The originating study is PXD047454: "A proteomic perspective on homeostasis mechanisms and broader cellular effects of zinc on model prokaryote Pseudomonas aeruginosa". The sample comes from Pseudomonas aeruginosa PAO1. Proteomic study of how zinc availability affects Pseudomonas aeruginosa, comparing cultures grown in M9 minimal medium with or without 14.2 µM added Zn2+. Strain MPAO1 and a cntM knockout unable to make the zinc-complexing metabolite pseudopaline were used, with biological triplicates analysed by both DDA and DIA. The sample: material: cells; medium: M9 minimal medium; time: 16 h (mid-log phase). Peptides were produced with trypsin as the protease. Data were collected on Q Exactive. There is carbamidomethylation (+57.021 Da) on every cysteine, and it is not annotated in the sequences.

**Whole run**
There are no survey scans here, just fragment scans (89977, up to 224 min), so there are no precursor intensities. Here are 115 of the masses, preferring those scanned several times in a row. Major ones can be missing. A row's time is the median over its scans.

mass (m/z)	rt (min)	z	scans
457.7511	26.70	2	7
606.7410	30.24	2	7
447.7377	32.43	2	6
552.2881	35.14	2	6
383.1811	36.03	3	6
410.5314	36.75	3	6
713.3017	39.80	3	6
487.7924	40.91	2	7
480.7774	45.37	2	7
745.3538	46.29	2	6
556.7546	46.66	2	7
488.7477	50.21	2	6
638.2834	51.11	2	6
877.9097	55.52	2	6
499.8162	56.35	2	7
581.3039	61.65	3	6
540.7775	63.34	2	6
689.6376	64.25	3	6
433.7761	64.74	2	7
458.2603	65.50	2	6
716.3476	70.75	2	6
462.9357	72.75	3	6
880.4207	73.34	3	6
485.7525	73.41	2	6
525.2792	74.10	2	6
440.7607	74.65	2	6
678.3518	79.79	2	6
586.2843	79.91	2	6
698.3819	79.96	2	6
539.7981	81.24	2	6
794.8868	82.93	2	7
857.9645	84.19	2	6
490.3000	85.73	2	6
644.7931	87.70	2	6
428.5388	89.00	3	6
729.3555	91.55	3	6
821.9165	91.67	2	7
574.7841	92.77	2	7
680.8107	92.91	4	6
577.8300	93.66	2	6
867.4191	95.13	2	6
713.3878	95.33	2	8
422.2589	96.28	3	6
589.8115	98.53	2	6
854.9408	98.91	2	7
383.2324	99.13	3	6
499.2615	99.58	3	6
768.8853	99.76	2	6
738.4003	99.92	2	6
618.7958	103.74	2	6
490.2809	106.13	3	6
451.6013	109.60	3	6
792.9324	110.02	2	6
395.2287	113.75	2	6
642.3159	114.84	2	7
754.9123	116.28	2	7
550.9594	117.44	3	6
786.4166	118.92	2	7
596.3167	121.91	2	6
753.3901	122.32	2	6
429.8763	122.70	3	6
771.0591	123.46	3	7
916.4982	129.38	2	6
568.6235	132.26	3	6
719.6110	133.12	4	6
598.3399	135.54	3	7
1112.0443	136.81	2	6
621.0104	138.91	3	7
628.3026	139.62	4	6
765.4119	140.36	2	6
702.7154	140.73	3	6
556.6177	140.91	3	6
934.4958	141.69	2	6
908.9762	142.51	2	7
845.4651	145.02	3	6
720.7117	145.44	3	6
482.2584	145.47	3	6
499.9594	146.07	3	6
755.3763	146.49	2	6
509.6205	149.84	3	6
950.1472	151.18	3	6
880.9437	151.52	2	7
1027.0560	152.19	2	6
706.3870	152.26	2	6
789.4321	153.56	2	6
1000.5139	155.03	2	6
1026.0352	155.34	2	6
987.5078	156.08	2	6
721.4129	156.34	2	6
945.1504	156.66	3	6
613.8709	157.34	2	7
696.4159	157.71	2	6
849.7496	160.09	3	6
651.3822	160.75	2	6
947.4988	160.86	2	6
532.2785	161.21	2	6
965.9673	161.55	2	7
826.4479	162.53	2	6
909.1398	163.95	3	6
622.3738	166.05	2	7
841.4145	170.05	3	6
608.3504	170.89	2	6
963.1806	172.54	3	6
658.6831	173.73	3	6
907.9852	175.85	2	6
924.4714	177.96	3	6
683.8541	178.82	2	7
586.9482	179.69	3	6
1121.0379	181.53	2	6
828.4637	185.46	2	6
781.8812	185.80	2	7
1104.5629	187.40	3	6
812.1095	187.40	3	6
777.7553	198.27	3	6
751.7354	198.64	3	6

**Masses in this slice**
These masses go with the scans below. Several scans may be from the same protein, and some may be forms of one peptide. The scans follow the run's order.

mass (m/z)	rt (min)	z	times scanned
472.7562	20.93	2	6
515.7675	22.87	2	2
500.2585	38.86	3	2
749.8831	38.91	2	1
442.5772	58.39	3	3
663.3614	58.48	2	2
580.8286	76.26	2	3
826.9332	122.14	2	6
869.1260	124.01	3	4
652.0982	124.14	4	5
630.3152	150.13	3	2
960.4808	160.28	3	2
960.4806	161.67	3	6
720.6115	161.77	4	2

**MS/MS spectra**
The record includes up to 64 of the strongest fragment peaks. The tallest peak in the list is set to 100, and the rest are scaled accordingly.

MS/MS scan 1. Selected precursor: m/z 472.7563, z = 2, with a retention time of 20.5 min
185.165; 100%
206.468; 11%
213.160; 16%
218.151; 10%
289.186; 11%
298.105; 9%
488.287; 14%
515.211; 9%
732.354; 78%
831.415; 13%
Labelled peaks: y2 218.151, y3 289.186, y5 488.287, y7 732.354, y8 831.415, b2 213.160, a2 185.165
Proposed sequence: LVEDAQAAK - 0.99
Source protein: P-type Cu(2+) transporter (PA3920, Q9HX93)

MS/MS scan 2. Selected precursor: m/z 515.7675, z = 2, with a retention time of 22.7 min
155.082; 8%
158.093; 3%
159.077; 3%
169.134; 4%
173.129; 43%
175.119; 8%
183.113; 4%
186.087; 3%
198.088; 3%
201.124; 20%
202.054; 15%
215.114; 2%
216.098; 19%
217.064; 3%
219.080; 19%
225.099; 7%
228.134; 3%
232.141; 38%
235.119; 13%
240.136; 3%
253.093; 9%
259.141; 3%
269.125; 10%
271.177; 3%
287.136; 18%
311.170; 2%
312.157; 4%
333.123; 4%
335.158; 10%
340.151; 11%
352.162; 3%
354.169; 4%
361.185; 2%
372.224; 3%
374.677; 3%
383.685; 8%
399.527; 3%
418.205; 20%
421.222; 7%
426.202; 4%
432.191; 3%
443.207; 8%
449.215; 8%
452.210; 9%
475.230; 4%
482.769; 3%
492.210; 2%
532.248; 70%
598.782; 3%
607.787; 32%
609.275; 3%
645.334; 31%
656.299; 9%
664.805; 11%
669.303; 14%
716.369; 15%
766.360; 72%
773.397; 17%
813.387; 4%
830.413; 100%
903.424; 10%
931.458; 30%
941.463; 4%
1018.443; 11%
Labelled peaks: y1 175.119, y2 232.141, y3 361.185, y4 418.205, y5 532.248, y6 645.334, y7 716.369, y8 773.397, y9 830.413, y10 931.458, b2 201.124, y1-NH3 158.093, y2-NH3 215.114, y9-NH3 813.387, b2-H2O 183.113, b3-H2O 240.136, a2 173.129, internal TG 159.077, internal GGA 186.087, internal TGG-H2O 198.088, internal TGG 216.098, internal IN 228.134, internal TGGA 287.136
Proposed sequence: VTGGAINGEGR - 0.99
Source protein: P-type Cu(2+) transporter (PA3920, Q9HX93)

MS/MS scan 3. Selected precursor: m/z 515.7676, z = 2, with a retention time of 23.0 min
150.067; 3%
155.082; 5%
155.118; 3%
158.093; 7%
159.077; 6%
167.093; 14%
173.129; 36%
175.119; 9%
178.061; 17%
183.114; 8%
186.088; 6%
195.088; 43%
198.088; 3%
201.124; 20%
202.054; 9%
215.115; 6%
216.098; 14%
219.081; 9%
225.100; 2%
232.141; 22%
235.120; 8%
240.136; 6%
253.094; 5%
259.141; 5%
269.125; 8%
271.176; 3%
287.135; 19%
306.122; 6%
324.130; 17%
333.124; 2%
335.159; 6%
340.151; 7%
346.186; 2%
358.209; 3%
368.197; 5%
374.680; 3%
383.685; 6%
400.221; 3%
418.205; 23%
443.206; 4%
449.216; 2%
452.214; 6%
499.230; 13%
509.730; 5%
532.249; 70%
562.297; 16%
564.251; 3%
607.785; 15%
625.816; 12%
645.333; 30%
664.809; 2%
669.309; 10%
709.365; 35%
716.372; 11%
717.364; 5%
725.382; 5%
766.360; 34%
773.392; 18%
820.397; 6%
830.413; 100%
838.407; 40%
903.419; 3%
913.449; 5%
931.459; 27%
The same precursor as scan 2 and at about the same time. Recurring here: that scan's y2, y4, y5, y6, y7, y8, y9 and y10.
Labelled peaks: y1 175.119, y2 232.141, y4 418.205, y5 532.249, y6 645.333, y7 716.372, y8 773.392, y9 830.413, y10 931.459, b2 201.124, y1-NH3 158.093, y2-NH3 215.115, y10-H2O 913.449, b2-H2O 183.114, b3-H2O 240.136, b5-H2O 368.197, b10-H2O 838.407, a2 173.129, internal TG 159.077, internal GGA 186.088, internal TGG-H2O 198.088, internal TGG 216.098, internal TGGA 287.135
Proposed sequence: VTGGAINGEGR - 0.99
Source protein: P-type Cu(2+) transporter (PA3920, Q9HX93)

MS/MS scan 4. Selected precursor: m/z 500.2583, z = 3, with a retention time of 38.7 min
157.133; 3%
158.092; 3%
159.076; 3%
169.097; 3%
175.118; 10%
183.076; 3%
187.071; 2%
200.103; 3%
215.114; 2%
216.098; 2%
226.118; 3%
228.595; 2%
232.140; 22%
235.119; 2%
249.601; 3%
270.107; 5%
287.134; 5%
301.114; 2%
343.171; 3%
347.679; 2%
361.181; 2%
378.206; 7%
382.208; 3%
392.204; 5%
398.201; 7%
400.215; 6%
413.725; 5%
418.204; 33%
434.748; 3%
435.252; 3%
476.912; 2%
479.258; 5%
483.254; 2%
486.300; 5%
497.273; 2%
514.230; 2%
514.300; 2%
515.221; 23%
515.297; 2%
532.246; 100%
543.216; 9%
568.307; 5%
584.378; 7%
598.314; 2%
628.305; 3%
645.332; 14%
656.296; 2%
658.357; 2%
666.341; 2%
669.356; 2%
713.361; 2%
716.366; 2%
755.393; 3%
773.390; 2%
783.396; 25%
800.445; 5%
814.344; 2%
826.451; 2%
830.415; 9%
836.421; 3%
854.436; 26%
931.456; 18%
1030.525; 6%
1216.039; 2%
Compared with scan 3, the neutral mass is about 468.23 Da heavier. Recurring here: that scan's y2, y4, y5, y6, y7, y8, y9 and y10. Shifted by that mass: that scan's b2 to 669.356 (b7 here).
Labelled peaks: y1 175.118, y2 232.140, y3 361.181, y4 418.204, y5 532.246, y6 645.332, y7 716.366, y8 773.390, y9 830.415, y10 931.456, y11 1030.525, b2 169.097, b3 226.118, b6 568.307, b7 669.356, b9 783.396, b9++ 392.204, b10 854.436, y1-NH3 158.092, y2-NH3 215.114, y3-H2O 343.171, y5-H2O 514.230, y5-NH3 515.221, y6-NH3 628.305, b10-H2O 836.421, internal TG 159.076, internal GE 187.071, internal TGG 216.098, internal PGD 270.107, internal TGGA 287.134, internal NGE 301.114, internal PGDK 398.201, internal GDKV 400.215, internal PGDKV 497.273, internal PGDKVT 598.314
Proposed sequence: APGDKVTGGAINGEGR - 0.99
Source protein: P-type Cu(2+) transporter (PA3920, Q9HX93)

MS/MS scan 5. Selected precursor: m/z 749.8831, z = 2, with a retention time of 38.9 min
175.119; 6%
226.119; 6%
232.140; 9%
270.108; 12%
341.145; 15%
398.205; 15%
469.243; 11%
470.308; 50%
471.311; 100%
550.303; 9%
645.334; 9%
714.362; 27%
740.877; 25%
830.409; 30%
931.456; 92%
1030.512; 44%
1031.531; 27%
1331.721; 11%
The same neutral mass as scan 4, in a different charge state and at about the same time. The peaks in common include that scan's b3, y1, y2, y6, y9, y10 and y11.
Labelled peaks: y1 175.119, y2 232.140, y6 645.334, y9 830.409, y10 931.456, y11 1030.512, y15++ 714.362, b3 226.119, b4 341.145, b5 469.243, b6-H2O 550.303, parent-H2O++ 740.877, internal PGD 270.108, internal PGDK 398.205
Proposed sequence: APGDKVTGGAINGEGR - 0.99
Source protein: P-type Cu(2+) transporter (PA3920, Q9HX93)

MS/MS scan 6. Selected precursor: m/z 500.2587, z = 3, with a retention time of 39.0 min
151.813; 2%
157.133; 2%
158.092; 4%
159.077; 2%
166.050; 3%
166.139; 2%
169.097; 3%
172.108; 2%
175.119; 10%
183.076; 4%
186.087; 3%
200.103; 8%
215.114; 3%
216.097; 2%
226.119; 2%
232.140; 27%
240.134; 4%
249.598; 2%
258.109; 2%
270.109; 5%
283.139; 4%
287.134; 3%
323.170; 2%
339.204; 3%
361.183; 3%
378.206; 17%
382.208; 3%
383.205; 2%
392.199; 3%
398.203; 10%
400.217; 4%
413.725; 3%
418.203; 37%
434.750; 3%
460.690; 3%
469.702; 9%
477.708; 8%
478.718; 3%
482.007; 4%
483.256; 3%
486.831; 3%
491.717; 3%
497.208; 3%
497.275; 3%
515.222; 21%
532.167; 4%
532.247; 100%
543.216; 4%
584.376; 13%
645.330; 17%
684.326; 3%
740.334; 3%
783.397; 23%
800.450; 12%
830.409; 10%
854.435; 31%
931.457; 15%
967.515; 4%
Same precursor as scan 4 and at about the same time. Recurring here: scan 4's y1, y2, y3, y4, y5, y6, y9 and y10.
Labelled peaks: y1 175.119, y2 232.140, y3 361.183, y4 418.203, y5 532.247, y6 645.330, y6++ 323.170, y9 830.409, y10 931.457, b2 169.097, b3 226.119, b9 783.397, b9++ 392.199, b10 854.435, b11 967.515, y1-NH3 158.092, y2-NH3 215.114, y5-NH3 515.222, internal TG 159.077, internal GGA 186.087, internal TGG 216.097, internal PGD 270.109, internal TGGA 287.134, internal PGDK 398.203, internal GDKV 400.217
Proposed sequence: APGDKVTGGAINGEGR - 0.99
Source protein: P-type Cu(2+) transporter (PA3920, Q9HX93)

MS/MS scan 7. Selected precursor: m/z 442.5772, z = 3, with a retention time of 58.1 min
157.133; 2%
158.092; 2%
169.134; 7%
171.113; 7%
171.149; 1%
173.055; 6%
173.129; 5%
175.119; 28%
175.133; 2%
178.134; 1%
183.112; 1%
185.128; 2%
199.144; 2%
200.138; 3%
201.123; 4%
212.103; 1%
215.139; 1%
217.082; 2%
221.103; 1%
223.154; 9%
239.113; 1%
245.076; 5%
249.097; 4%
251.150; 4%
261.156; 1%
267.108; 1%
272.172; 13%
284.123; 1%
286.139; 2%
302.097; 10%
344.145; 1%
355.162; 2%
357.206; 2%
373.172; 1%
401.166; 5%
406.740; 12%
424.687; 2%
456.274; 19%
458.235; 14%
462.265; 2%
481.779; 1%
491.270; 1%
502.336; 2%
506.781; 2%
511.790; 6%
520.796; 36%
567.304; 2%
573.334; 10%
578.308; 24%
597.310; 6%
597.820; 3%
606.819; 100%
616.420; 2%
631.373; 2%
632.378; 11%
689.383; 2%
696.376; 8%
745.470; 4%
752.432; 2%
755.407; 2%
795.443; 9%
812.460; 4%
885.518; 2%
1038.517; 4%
Labelled peaks: y1 175.119, y4 458.235, y6++ 357.206, y7++ 406.740, y8++ 456.274, y9++ 520.796, y10++ 578.308, y11++ 606.819, b2 171.113, b3 286.139, y1-NH3 158.092, y5-NH3 597.310, y6-NH3 696.376, y7-NH3 795.443, b11-H2O++ 567.304, internal VV-CO 171.149, internal GD 173.055, internal VV 199.144, internal DE-CO 217.082, internal DE 245.076, internal PGE 284.123, internal GDE 302.097, internal DEV 344.145, internal GDEV 401.166
Proposed sequence: LGDEVVVRPGER - 0.99
Source protein: P-type Cu(2+) transporter (PA3920, Q9HX93)

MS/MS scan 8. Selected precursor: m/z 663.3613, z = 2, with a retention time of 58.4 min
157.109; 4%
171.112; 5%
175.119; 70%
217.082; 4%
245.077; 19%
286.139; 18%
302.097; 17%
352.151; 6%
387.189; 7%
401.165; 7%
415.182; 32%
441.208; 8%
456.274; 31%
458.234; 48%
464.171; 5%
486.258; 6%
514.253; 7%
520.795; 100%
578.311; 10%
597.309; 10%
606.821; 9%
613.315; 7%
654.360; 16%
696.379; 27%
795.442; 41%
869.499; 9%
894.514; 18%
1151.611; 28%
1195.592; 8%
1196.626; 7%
Same neutral mass as scan 7, at another charge and at about the same time. The peaks in common include that scan's b2, b3, y1, y4, y8++, y9++, y10++ and y11++.
Labelled peaks: y1 175.119, y4 458.234, y8++ 456.274, y9++ 520.795, y10++ 578.311, y11++ 606.821, b2 171.112, b3 286.139, b4 415.182, b5 514.253, b6 613.315, b11 1151.611, y1-H2O 157.109, y4-NH3 441.208, y5-NH3 597.309, y6-NH3 696.379, y7-NH3 795.442, y8-NH3 894.514, y11-NH3 1195.592, a4 387.189, a5 486.258, parent-H2O++ 654.360, internal DE-CO 217.082, internal DE 245.077, internal GDE 302.097, internal GDEV 401.165
Proposed sequence: LGDEVVVRPGER - 0.99
Source protein: P-type Cu(2+) transporter (PA3920, Q9HX93)

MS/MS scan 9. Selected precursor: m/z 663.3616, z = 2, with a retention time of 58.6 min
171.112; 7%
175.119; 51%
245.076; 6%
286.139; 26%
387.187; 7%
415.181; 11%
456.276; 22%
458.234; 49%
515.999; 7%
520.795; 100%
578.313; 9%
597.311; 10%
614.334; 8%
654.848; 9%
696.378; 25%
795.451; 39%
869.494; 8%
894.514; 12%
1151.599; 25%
Same precursor as scan 8 and at about the same time. The peaks in common include scan 8's b3, b4, b11, y1, y4, y8++, y9++ and y10++.
Labelled peaks: y1 175.119, y4 458.234, y5 614.334, y8++ 456.276, y9++ 520.795, y10++ 578.313, b2 171.112, b3 286.139, b4 415.181, b11 1151.599, y5-NH3 597.311, y6-NH3 696.378, y7-NH3 795.451, y8-NH3 894.514, a4 387.187, parent-NH3++ 654.848, internal DE 245.076
Proposed sequence: LGDEVVVRPGER - 0.99
Source protein: P-type Cu(2+) transporter (PA3920, Q9HX93)

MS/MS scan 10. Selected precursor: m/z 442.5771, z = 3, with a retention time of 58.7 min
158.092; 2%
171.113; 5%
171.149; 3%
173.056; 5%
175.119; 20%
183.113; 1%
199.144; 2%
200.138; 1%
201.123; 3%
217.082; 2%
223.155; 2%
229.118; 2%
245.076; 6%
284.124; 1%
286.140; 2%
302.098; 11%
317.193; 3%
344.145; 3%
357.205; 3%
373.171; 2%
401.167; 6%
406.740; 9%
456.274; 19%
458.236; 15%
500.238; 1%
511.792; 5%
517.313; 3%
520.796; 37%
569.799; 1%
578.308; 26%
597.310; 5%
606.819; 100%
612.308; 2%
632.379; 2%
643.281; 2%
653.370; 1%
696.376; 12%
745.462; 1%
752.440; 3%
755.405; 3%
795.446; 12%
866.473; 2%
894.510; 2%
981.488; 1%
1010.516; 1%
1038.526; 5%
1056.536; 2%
Same precursor as scan 7. The peaks in common include scan 7's y1, y4, y6++, y7++, y8++, y9++, y10++ and y11++.
Labelled peaks: y1 175.119, y4 458.236, y6++ 357.205, y7++ 406.740, y8++ 456.274, y9++ 520.796, y10++ 578.308, y11++ 606.819, b2 171.113, b3 286.140, y1-NH3 158.092, y5-NH3 597.310, y6-NH3 696.376, y7-NH3 795.446, y8-NH3 894.510, y10-NH3++ 569.799, internal VV-CO 171.149, internal GD 173.056, internal VV 199.144, internal EV-CO 201.123, internal DE-CO 217.082, internal EV 229.118, internal DE 245.076, internal PGE 284.124, internal GDE 302.098, internal DEV 344.145, internal GDEV 401.167
Proposed sequence: LGDEVVVRPGER - 0.99
Source protein: P-type Cu(2+) transporter (PA3920, Q9HX93)

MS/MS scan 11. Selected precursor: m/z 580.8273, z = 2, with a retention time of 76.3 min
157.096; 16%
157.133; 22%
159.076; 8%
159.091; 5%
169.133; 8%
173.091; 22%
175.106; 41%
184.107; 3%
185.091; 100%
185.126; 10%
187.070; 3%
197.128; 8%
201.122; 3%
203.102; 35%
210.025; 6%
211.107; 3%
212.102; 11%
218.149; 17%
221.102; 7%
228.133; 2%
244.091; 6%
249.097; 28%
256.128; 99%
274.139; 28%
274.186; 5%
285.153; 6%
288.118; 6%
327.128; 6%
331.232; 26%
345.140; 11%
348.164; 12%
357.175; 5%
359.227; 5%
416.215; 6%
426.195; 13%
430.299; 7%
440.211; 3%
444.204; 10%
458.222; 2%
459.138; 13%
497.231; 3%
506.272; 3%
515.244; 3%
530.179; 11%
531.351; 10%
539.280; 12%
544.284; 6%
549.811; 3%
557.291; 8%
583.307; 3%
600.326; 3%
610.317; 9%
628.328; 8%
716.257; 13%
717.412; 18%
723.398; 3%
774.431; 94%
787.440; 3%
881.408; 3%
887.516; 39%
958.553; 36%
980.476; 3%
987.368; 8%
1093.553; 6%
Labelled peaks: y2 218.149, y3 331.232, y4 430.299, y5 531.351, y7 717.412, y8 774.431, y9 887.516, y10 958.553, b2 203.102, b3 274.139, y2-NH3 201.122, b2-H2O 185.091, b3-H2O 256.128, a2 175.106, internal AL-CO 157.133, internal GE-CO 159.076, internal TA 173.091, internal AL 185.126, internal GE 187.070, internal LGG 228.133, internal GGE 244.091, internal GET 288.118, internal GGET 345.140, internal LGGE 357.175
Proposed sequence: TTALGGETVLAK - 0.99
Source protein: P-type Cu(2+) transporter (PA3920, Q9HX93)

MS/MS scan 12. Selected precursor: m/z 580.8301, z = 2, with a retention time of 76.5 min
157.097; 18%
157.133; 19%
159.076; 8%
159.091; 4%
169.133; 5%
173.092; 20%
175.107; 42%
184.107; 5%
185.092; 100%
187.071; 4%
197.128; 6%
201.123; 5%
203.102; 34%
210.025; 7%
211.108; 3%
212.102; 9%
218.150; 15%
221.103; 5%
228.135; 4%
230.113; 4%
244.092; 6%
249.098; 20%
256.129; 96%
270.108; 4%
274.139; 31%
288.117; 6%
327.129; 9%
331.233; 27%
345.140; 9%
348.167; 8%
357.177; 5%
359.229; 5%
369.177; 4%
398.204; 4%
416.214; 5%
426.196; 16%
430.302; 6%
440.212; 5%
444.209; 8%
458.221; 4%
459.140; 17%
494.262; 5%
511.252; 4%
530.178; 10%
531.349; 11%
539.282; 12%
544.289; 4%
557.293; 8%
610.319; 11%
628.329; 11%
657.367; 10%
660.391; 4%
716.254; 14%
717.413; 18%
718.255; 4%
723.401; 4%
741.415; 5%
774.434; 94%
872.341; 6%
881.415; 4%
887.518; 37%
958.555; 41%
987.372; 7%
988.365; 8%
Same precursor as scan 11 and at about the same time. Shared peaks include scan 11's y2, y3, y4, y5, y7, y8, y9 and y10.
Labelled peaks: y2 218.150, y3 331.233, y4 430.302, y5 531.349, y6 660.391, y7 717.413, y8 774.434, y9 887.518, y10 958.555, b2 203.102, b3 274.139, y2-NH3 201.123, b2-H2O 185.092, b3-H2O 256.129, a2 175.107, internal GE-CO 159.076, internal TA 173.092, internal GE 187.071, internal LGG 228.135, internal GGE 244.092, internal GET-H2O 270.108, internal GET 288.117, internal GGET 345.140, internal LGGE 357.177
Proposed sequence: TTALGGETVLAK - 0.99
Source protein: P-type Cu(2+) transporter (PA3920, Q9HX93)

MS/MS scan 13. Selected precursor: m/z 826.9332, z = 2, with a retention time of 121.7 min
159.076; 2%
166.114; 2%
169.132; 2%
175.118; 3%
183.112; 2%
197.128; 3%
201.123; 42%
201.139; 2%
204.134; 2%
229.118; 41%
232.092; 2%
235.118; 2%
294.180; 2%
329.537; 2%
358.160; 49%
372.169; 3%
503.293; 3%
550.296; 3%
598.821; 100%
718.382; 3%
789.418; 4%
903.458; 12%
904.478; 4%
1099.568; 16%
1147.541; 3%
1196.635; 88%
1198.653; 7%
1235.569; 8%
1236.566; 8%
Labelled peaks: y1 175.118, y5 503.293, y7 718.382, y8 789.418, y9 903.458, y11++ 550.296, y12 1196.635, y12++ 598.821, b2 229.118, b3 358.160, a2 201.123, internal AS 159.076, internal VP-CO 169.132, internal VP 197.128, internal VPP 294.180
Proposed sequence: DLEVPPVNASQALSGR - 0.99
Source protein: P-type Cu(2+) transporter (PA3920, Q9HX93)

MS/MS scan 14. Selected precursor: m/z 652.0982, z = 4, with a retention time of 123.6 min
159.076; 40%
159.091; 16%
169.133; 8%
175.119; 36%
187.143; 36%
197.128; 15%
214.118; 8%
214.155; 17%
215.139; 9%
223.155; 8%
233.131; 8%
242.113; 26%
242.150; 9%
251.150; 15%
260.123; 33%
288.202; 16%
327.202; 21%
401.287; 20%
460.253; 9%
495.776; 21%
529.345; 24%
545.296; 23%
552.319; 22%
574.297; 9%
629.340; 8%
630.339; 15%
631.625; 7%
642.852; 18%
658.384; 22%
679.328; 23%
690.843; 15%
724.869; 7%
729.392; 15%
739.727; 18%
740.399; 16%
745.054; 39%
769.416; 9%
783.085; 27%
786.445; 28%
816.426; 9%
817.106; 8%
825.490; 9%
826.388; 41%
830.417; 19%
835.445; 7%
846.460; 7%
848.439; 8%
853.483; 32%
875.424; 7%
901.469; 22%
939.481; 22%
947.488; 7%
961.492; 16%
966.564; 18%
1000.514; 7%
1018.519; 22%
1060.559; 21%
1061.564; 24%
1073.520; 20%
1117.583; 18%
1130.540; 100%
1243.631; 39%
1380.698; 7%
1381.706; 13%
Labelled peaks: y1 175.119, y2 288.202, y3 401.287, y4 529.345, y5 658.384, y6 786.445, y7 901.469, y9 1073.520, y10 1130.540, y11 1243.631, y12 1380.698, y12++ 690.843, y20+++ 745.054, y22+++ 816.426, y23+++ 835.445, b2 159.076, b3 260.123, y6-NH3 769.416, b3-H2O 242.113, internal TL-CO 187.143, internal TL-H2O 197.128, internal QI-CO 214.155, internal TL 215.139, internal IH-CO 223.155, internal QI 242.150, internal IH 251.150
Proposed sequence: TGTLTSGRPQIIHLGGDDQEQLLR - 0.99
Source protein: P-type Cu(2+) transporter (PA3920, Q9HX93)
Probable co-eluting peptide: EAPLHVSNVAIFNTETSK (3+, m/z 653.01): y6 679.328, y7 826.388, y8 939.481, b9 947.488

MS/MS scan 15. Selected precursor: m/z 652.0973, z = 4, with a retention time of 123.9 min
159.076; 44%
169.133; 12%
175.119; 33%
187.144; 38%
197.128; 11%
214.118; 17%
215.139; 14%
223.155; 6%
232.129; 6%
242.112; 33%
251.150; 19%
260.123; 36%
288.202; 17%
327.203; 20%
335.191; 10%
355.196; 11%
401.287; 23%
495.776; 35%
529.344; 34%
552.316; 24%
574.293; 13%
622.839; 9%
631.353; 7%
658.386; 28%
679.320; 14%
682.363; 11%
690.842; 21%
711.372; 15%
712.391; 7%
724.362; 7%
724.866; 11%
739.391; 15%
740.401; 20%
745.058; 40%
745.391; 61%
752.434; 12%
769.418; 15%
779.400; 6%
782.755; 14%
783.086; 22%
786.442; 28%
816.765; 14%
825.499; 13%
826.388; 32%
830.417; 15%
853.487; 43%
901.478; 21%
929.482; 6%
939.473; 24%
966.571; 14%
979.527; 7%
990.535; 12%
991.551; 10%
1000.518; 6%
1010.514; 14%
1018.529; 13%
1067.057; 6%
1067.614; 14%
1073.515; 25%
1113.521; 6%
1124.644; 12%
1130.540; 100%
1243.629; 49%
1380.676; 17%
Same precursor as scan 14 and at about the same time. The peaks in common include that scan's y6, y7, y9, y10, y11, y12, y12++ and y20+++.
Labelled peaks: y1 175.119, y2 288.202, y3 401.287, y4 529.344, y5 658.386, y6 786.442, y7 901.478, y9 1073.515, y10 1130.540, y11 1243.629, y12 1380.676, y12++ 690.842, y18+++ 682.363, y19+++ 711.372, y20+++ 745.058, y21+++ 782.755, b2 159.076, b3 260.123, y6-NH3 769.418, y10-NH3 1113.521, b3-H2O 242.112, b4-H2O 355.196, a3 232.129, internal TL-CO 187.144, internal TL-H2O 197.128, internal TL 215.139, internal IH-CO 223.155, internal IH 251.150, y20+++ M+1 745.391, y21+++ M+1 783.086
Proposed sequence: TGTLTSGRPQIIHLGGDDQEQLLR - 0.99
Source protein: P-type Cu(2+) transporter (PA3920, Q9HX93)
Probable co-eluting peptide: EAPLHVSNVAIFNTETSK (3+, m/z 653.01): y3 335.191, y6 679.320, y7 826.388, y8 939.473, y9 1010.514, b10 1018.529

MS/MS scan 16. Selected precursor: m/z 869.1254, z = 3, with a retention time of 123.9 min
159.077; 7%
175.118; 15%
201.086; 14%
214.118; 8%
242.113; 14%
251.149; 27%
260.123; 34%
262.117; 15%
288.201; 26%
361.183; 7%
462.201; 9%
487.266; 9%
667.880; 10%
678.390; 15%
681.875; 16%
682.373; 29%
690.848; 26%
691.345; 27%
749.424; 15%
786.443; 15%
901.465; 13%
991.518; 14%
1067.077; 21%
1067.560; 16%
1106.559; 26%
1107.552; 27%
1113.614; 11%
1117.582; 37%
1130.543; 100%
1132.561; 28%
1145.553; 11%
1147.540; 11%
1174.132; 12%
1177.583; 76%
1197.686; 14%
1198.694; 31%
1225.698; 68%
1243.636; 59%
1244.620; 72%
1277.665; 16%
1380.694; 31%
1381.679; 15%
Same neutral mass as scan 15, at another charge and at about the same time. The peaks in common include scan 15's y1, y2, y6, y7, y10, y11, y12 and y12++.
Labelled peaks: y1 175.118, y2 288.201, y6 786.443, y7 901.465, y10 1130.543, y11 1243.636, y12 1380.694, y12++ 690.848, b2 159.077, b3 260.123, b12 1225.698, b13++ 681.875, b3-H2O 242.113, a12 1197.686, internal IH 251.149, y12++ M+1 691.345
Proposed sequence: TGTLTSGRPQIIHLGGDDQEQLLR - 0.90
Source protein: P-type Cu(2+) transporter (PA3920, Q9HX93)

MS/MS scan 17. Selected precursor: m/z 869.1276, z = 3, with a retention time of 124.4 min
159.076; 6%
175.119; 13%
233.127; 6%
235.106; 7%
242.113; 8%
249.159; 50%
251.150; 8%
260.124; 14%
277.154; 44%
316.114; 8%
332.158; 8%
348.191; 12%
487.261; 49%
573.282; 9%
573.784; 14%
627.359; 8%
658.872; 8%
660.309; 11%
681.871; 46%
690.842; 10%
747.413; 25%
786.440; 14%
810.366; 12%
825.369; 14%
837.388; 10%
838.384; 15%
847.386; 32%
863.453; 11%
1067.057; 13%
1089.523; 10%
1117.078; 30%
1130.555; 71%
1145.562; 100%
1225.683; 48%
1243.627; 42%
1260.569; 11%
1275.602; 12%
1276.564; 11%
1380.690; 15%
Same neutral mass as scan 15, in a different charge state. Shared peaks include that scan's b2, b3, y1, y6, y10, y11, y12 and y12++.
Labelled peaks: y1 175.119, y6 786.440, y10 1130.555, y11 1243.627, y12 1380.690, y12++ 690.842, y20++ 1117.078, b2 159.076, b3 260.124, b12 1225.683, b13++ 681.871, b3-H2O 242.113, parent-NH3+++ 863.453
Proposed sequence: TGTLTSGRPQIIHLGGDDQEQLLR - 0.90
Source protein: P-type Cu(2+) transporter (PA3920, Q9HX93)

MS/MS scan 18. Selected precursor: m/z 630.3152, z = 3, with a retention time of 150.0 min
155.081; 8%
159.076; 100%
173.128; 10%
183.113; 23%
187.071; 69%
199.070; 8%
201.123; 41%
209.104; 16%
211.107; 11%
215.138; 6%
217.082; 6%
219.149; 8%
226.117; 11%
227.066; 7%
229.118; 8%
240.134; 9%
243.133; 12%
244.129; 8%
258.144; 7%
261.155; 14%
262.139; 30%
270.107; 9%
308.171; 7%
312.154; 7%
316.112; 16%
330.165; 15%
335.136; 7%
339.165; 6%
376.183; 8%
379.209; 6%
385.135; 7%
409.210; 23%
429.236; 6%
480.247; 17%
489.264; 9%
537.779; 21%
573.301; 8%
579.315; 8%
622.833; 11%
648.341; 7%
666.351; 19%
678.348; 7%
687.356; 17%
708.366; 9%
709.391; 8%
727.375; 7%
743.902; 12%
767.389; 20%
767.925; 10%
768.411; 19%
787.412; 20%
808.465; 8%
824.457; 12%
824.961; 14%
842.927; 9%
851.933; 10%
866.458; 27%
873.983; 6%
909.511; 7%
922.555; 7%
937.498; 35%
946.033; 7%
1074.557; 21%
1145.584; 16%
Labelled peaks: y2 262.139, y3 409.210, y4 480.247, y5 579.315, y6 666.351, y7 767.389, y8 866.458, y9 937.498, y10 1074.557, y10++ 537.779, y11 1145.584, y11++ 573.301, y12++ 622.833, y13++ 687.356, y14++ 743.902, y15++ 787.412, y16++ 851.933, b2 187.071, b3 316.112, y2-H2O 244.129, y6-H2O 648.341, y13-H2O++ 678.348, y16-H2O++ 842.927, b4-H2O 385.135, a2 159.076, internal SL-CO 173.128, internal SL-H2O 183.113, internal ES-H2O 199.070, internal SL 201.123, internal AH 209.104, internal EV-H2O 211.107, internal LE-CO 215.138, internal ES 217.082, internal EV 229.118, internal SVA-H2O 240.134, internal LE 243.133, internal SVA 258.144, internal VAH 308.171, internal ESL-H2O 312.154, internal ESL 330.165, internal VAHA 379.209, internal SLEV 429.236
Proposed sequence: DAESLEVAHAVTSVAFDK - 0.99
Source protein: P-type Cu(2+) transporter (PA3920, Q9HX93)

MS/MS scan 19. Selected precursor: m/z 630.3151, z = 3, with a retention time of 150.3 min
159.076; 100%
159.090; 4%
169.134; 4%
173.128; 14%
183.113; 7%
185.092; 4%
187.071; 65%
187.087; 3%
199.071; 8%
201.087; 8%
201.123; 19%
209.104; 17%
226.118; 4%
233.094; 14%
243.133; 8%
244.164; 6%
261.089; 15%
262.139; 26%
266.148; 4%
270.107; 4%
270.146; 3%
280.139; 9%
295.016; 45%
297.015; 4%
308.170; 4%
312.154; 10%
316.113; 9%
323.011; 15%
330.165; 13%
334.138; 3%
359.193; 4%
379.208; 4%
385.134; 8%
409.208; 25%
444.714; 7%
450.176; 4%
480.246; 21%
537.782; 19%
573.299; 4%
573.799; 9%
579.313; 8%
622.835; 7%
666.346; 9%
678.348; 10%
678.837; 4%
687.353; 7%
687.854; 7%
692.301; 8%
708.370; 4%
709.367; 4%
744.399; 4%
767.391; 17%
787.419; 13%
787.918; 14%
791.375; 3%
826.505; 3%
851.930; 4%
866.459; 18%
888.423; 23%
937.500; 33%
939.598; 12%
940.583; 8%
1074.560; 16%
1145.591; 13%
The same precursor as scan 18 and at about the same time. The peaks in common include scan 18's y10, y10++, y11, y11++, y12++, y13++, y15++ and y16++.
Labelled peaks: y2 262.139, y3 409.208, y4 480.246, y5 579.313, y6 666.346, y7 767.391, y8 866.459, y9 937.500, y10 1074.560, y10++ 537.782, y11 1145.591, y11++ 573.299, y12++ 622.835, y13++ 687.353, y15++ 787.419, y16++ 851.930, b2 187.071, b3 316.113, y13-H2O++ 678.348, y13-NH3++ 678.837, b4-H2O 385.134, a2 159.076, internal SL-CO 173.128, internal SL-H2O 183.113, internal AE 201.087, internal SL 201.123, internal AH 209.104, internal LE 243.133, internal AHA 280.139, internal VAH 308.170, internal ESL-H2O 312.154, internal ESL 330.165, internal AFD 334.138, internal AVTS 359.193, internal VAHA 379.208, y13++ M+1 687.854, y15++ M+1 787.918
Proposed sequence: DAESLEVAHAVTSVAFDK - 0.99
Source protein: P-type Cu(2+) transporter (PA3920, Q9HX93)

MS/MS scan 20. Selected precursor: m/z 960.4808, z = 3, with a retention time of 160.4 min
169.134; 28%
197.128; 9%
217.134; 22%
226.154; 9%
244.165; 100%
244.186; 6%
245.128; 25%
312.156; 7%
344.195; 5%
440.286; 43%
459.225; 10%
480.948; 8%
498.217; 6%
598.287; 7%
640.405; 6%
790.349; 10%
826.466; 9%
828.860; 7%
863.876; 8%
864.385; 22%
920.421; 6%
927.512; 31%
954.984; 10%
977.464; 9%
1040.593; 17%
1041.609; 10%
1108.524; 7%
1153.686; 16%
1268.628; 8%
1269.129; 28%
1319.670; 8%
Labelled peaks: y2 244.165, y4 440.286, y6 640.405, y8 826.466, y9 927.512, y10 1040.593, y11 1153.686, y25++ 1268.628, b2 245.128, b3 344.195, b4 459.225, b17++ 863.876, b18++ 920.421, y2-H2O 226.154, a2 217.134, internal PV-CO 169.134, internal PV 197.128, internal PVD 312.156, internal PVDGE 498.217
Proposed sequence: FPVDGEVLDGSSHADEALITGESLPVPK - 0.90
Source protein: P-type Cu(2+) transporter (PA3920, Q9HX93)

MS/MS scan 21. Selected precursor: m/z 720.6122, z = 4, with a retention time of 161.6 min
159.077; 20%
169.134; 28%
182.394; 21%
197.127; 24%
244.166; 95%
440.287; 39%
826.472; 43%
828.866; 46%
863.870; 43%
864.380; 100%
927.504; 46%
Same neutral mass as scan 20, at another charge. Shared peaks include scan 20's b17++, y2, y4, y8 and y9.
Labelled peaks: y2 244.166, y4 440.287, y8 826.472, y9 927.504, b17++ 863.870, internal TG 159.077, internal PV-CO 169.134, internal PV 197.127
Proposed sequence: FPVDGEVLDGSSHADEALITGESLPVPK - 0.60
Source protein: P-type Cu(2+) transporter (PA3920, Q9HX93), if the peptide is right

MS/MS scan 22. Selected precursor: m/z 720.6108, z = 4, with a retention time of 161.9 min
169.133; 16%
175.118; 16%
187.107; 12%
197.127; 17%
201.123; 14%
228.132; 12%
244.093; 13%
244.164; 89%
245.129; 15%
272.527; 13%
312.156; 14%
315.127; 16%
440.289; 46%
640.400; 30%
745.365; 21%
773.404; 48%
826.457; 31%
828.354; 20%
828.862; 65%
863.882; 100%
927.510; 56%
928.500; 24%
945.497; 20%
Same neutral mass as scan 20, in a different charge state, but 2 min later. The peaks in common include that scan's b2, b17++, y2, y4, y6, y8 and y9.
Labelled peaks: y2 244.164, y4 440.289, y6 640.400, y8 826.457, y9 927.510, b2 245.129, b16++ 828.354, b17++ 863.882, y19-H2O++ 945.497, internal PV-CO 169.133, internal PV 197.127, internal SL 201.123, internal PVD 312.156
Proposed sequence: FPVDGEVLDGSSHADEALITGESLPVPK - 0.90
Source protein: P-type Cu(2+) transporter (PA3920, Q9HX93)

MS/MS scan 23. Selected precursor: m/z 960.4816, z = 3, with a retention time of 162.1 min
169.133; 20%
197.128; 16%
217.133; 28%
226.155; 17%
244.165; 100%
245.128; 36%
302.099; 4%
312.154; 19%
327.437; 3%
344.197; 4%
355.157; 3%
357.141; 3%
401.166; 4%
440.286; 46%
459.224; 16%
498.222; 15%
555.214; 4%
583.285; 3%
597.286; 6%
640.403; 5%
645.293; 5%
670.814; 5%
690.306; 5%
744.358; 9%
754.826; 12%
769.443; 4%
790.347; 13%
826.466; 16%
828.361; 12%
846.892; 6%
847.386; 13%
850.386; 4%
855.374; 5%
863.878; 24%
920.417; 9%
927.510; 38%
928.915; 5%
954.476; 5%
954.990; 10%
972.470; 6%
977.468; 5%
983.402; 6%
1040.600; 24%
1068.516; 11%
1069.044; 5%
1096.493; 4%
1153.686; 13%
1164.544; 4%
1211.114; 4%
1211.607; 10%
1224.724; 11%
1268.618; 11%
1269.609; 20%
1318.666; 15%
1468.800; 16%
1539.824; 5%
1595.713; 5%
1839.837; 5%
The same precursor as scan 20, but 2 min later. Recurring here: that scan's y2, y4, y6, y8, y9, y10, y11 and y25++.
Labelled peaks: y2 244.165, y4 440.286, y6 640.403, y7 769.443, y8 826.466, y9 927.510, y10 1040.600, y11 1153.686, y12 1224.724, y14 1468.800, y15 1539.824, y19++ 954.476, y24++ 1211.114, y25++ 1268.618, b2 245.128, b3 344.197, b4 459.224, b6 645.293, b7 744.358, b9 972.470, b13++ 670.814, b16++ 828.361, b17++ 863.878, b18 1839.837, b18++ 920.417, b26++ 1318.666, y2-H2O 226.155, b15-H2O++ 754.826, a2 217.133, internal PV-CO 169.133, internal PV 197.128, internal DGE 302.099, internal PVD 312.154, internal VDGE 401.166, internal PVDGE 498.222, internal PVDGEV 597.286, y24++ M+1 1211.607
Proposed sequence: FPVDGEVLDGSSHADEALITGESLPVPK - 0.99
Source protein: P-type Cu(2+) transporter (PA3920, Q9HX93)

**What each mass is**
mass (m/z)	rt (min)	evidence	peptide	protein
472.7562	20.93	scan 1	LVEDAQAAK	P-type Cu(2+) transporter (Q9HX93)
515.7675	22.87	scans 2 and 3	VTGGAINGEGR	P-type Cu(2+) transporter (Q9HX93)
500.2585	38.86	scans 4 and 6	APGDKVTGGAINGEGR	P-type Cu(2+) transporter (Q9HX93)
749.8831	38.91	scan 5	APGDKVTGGAINGEGR	P-type Cu(2+) transporter (Q9HX93)
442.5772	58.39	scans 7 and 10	LGDEVVVRPGER	P-type Cu(2+) transporter (Q9HX93)
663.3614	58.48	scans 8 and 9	LGDEVVVRPGER	P-type Cu(2+) transporter (Q9HX93)
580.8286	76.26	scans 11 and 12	TTALGGETVLAK	P-type Cu(2+) transporter (Q9HX93)
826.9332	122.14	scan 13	DLEVPPVNASQALSGR	P-type Cu(2+) transporter (Q9HX93)
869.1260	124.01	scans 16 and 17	TGTLTSGRPQIIHLGGDDQEQLLR	P-type Cu(2+) transporter (Q9HX93)
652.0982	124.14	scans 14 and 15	TGTLTSGRPQIIHLGGDDQEQLLR	P-type Cu(2+) transporter (Q9HX93)
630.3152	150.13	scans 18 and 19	DAESLEVAHAVTSVAFDK	P-type Cu(2+) transporter (Q9HX93)
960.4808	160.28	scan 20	FPVDGEVLDGSSHADEALITGESLPVPK	P-type Cu(2+) transporter (Q9HX93)
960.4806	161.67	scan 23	FPVDGEVLDGSSHADEALITGESLPVPK	P-type Cu(2+) transporter (Q9HX93)
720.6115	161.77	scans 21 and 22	FPVDGEVLDGSSHADEALITGESLPVPK	P-type Cu(2+) transporter (Q9HX93)

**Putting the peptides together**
- Scans 1, 2, 3, 4, 5, 6, 7, 8, 9, 10, 11, 12, 13, 14, 15, 16, 17, 18, 19, 20, 22 and 23: 9 peptides of P-type Cu(2+) transporter (PA3920, Q9HX93). These scans cover residues 310-365, 370-381, 385-393, 472-513 and 538-553 of its 792 residues. Scan 21 may belong here too.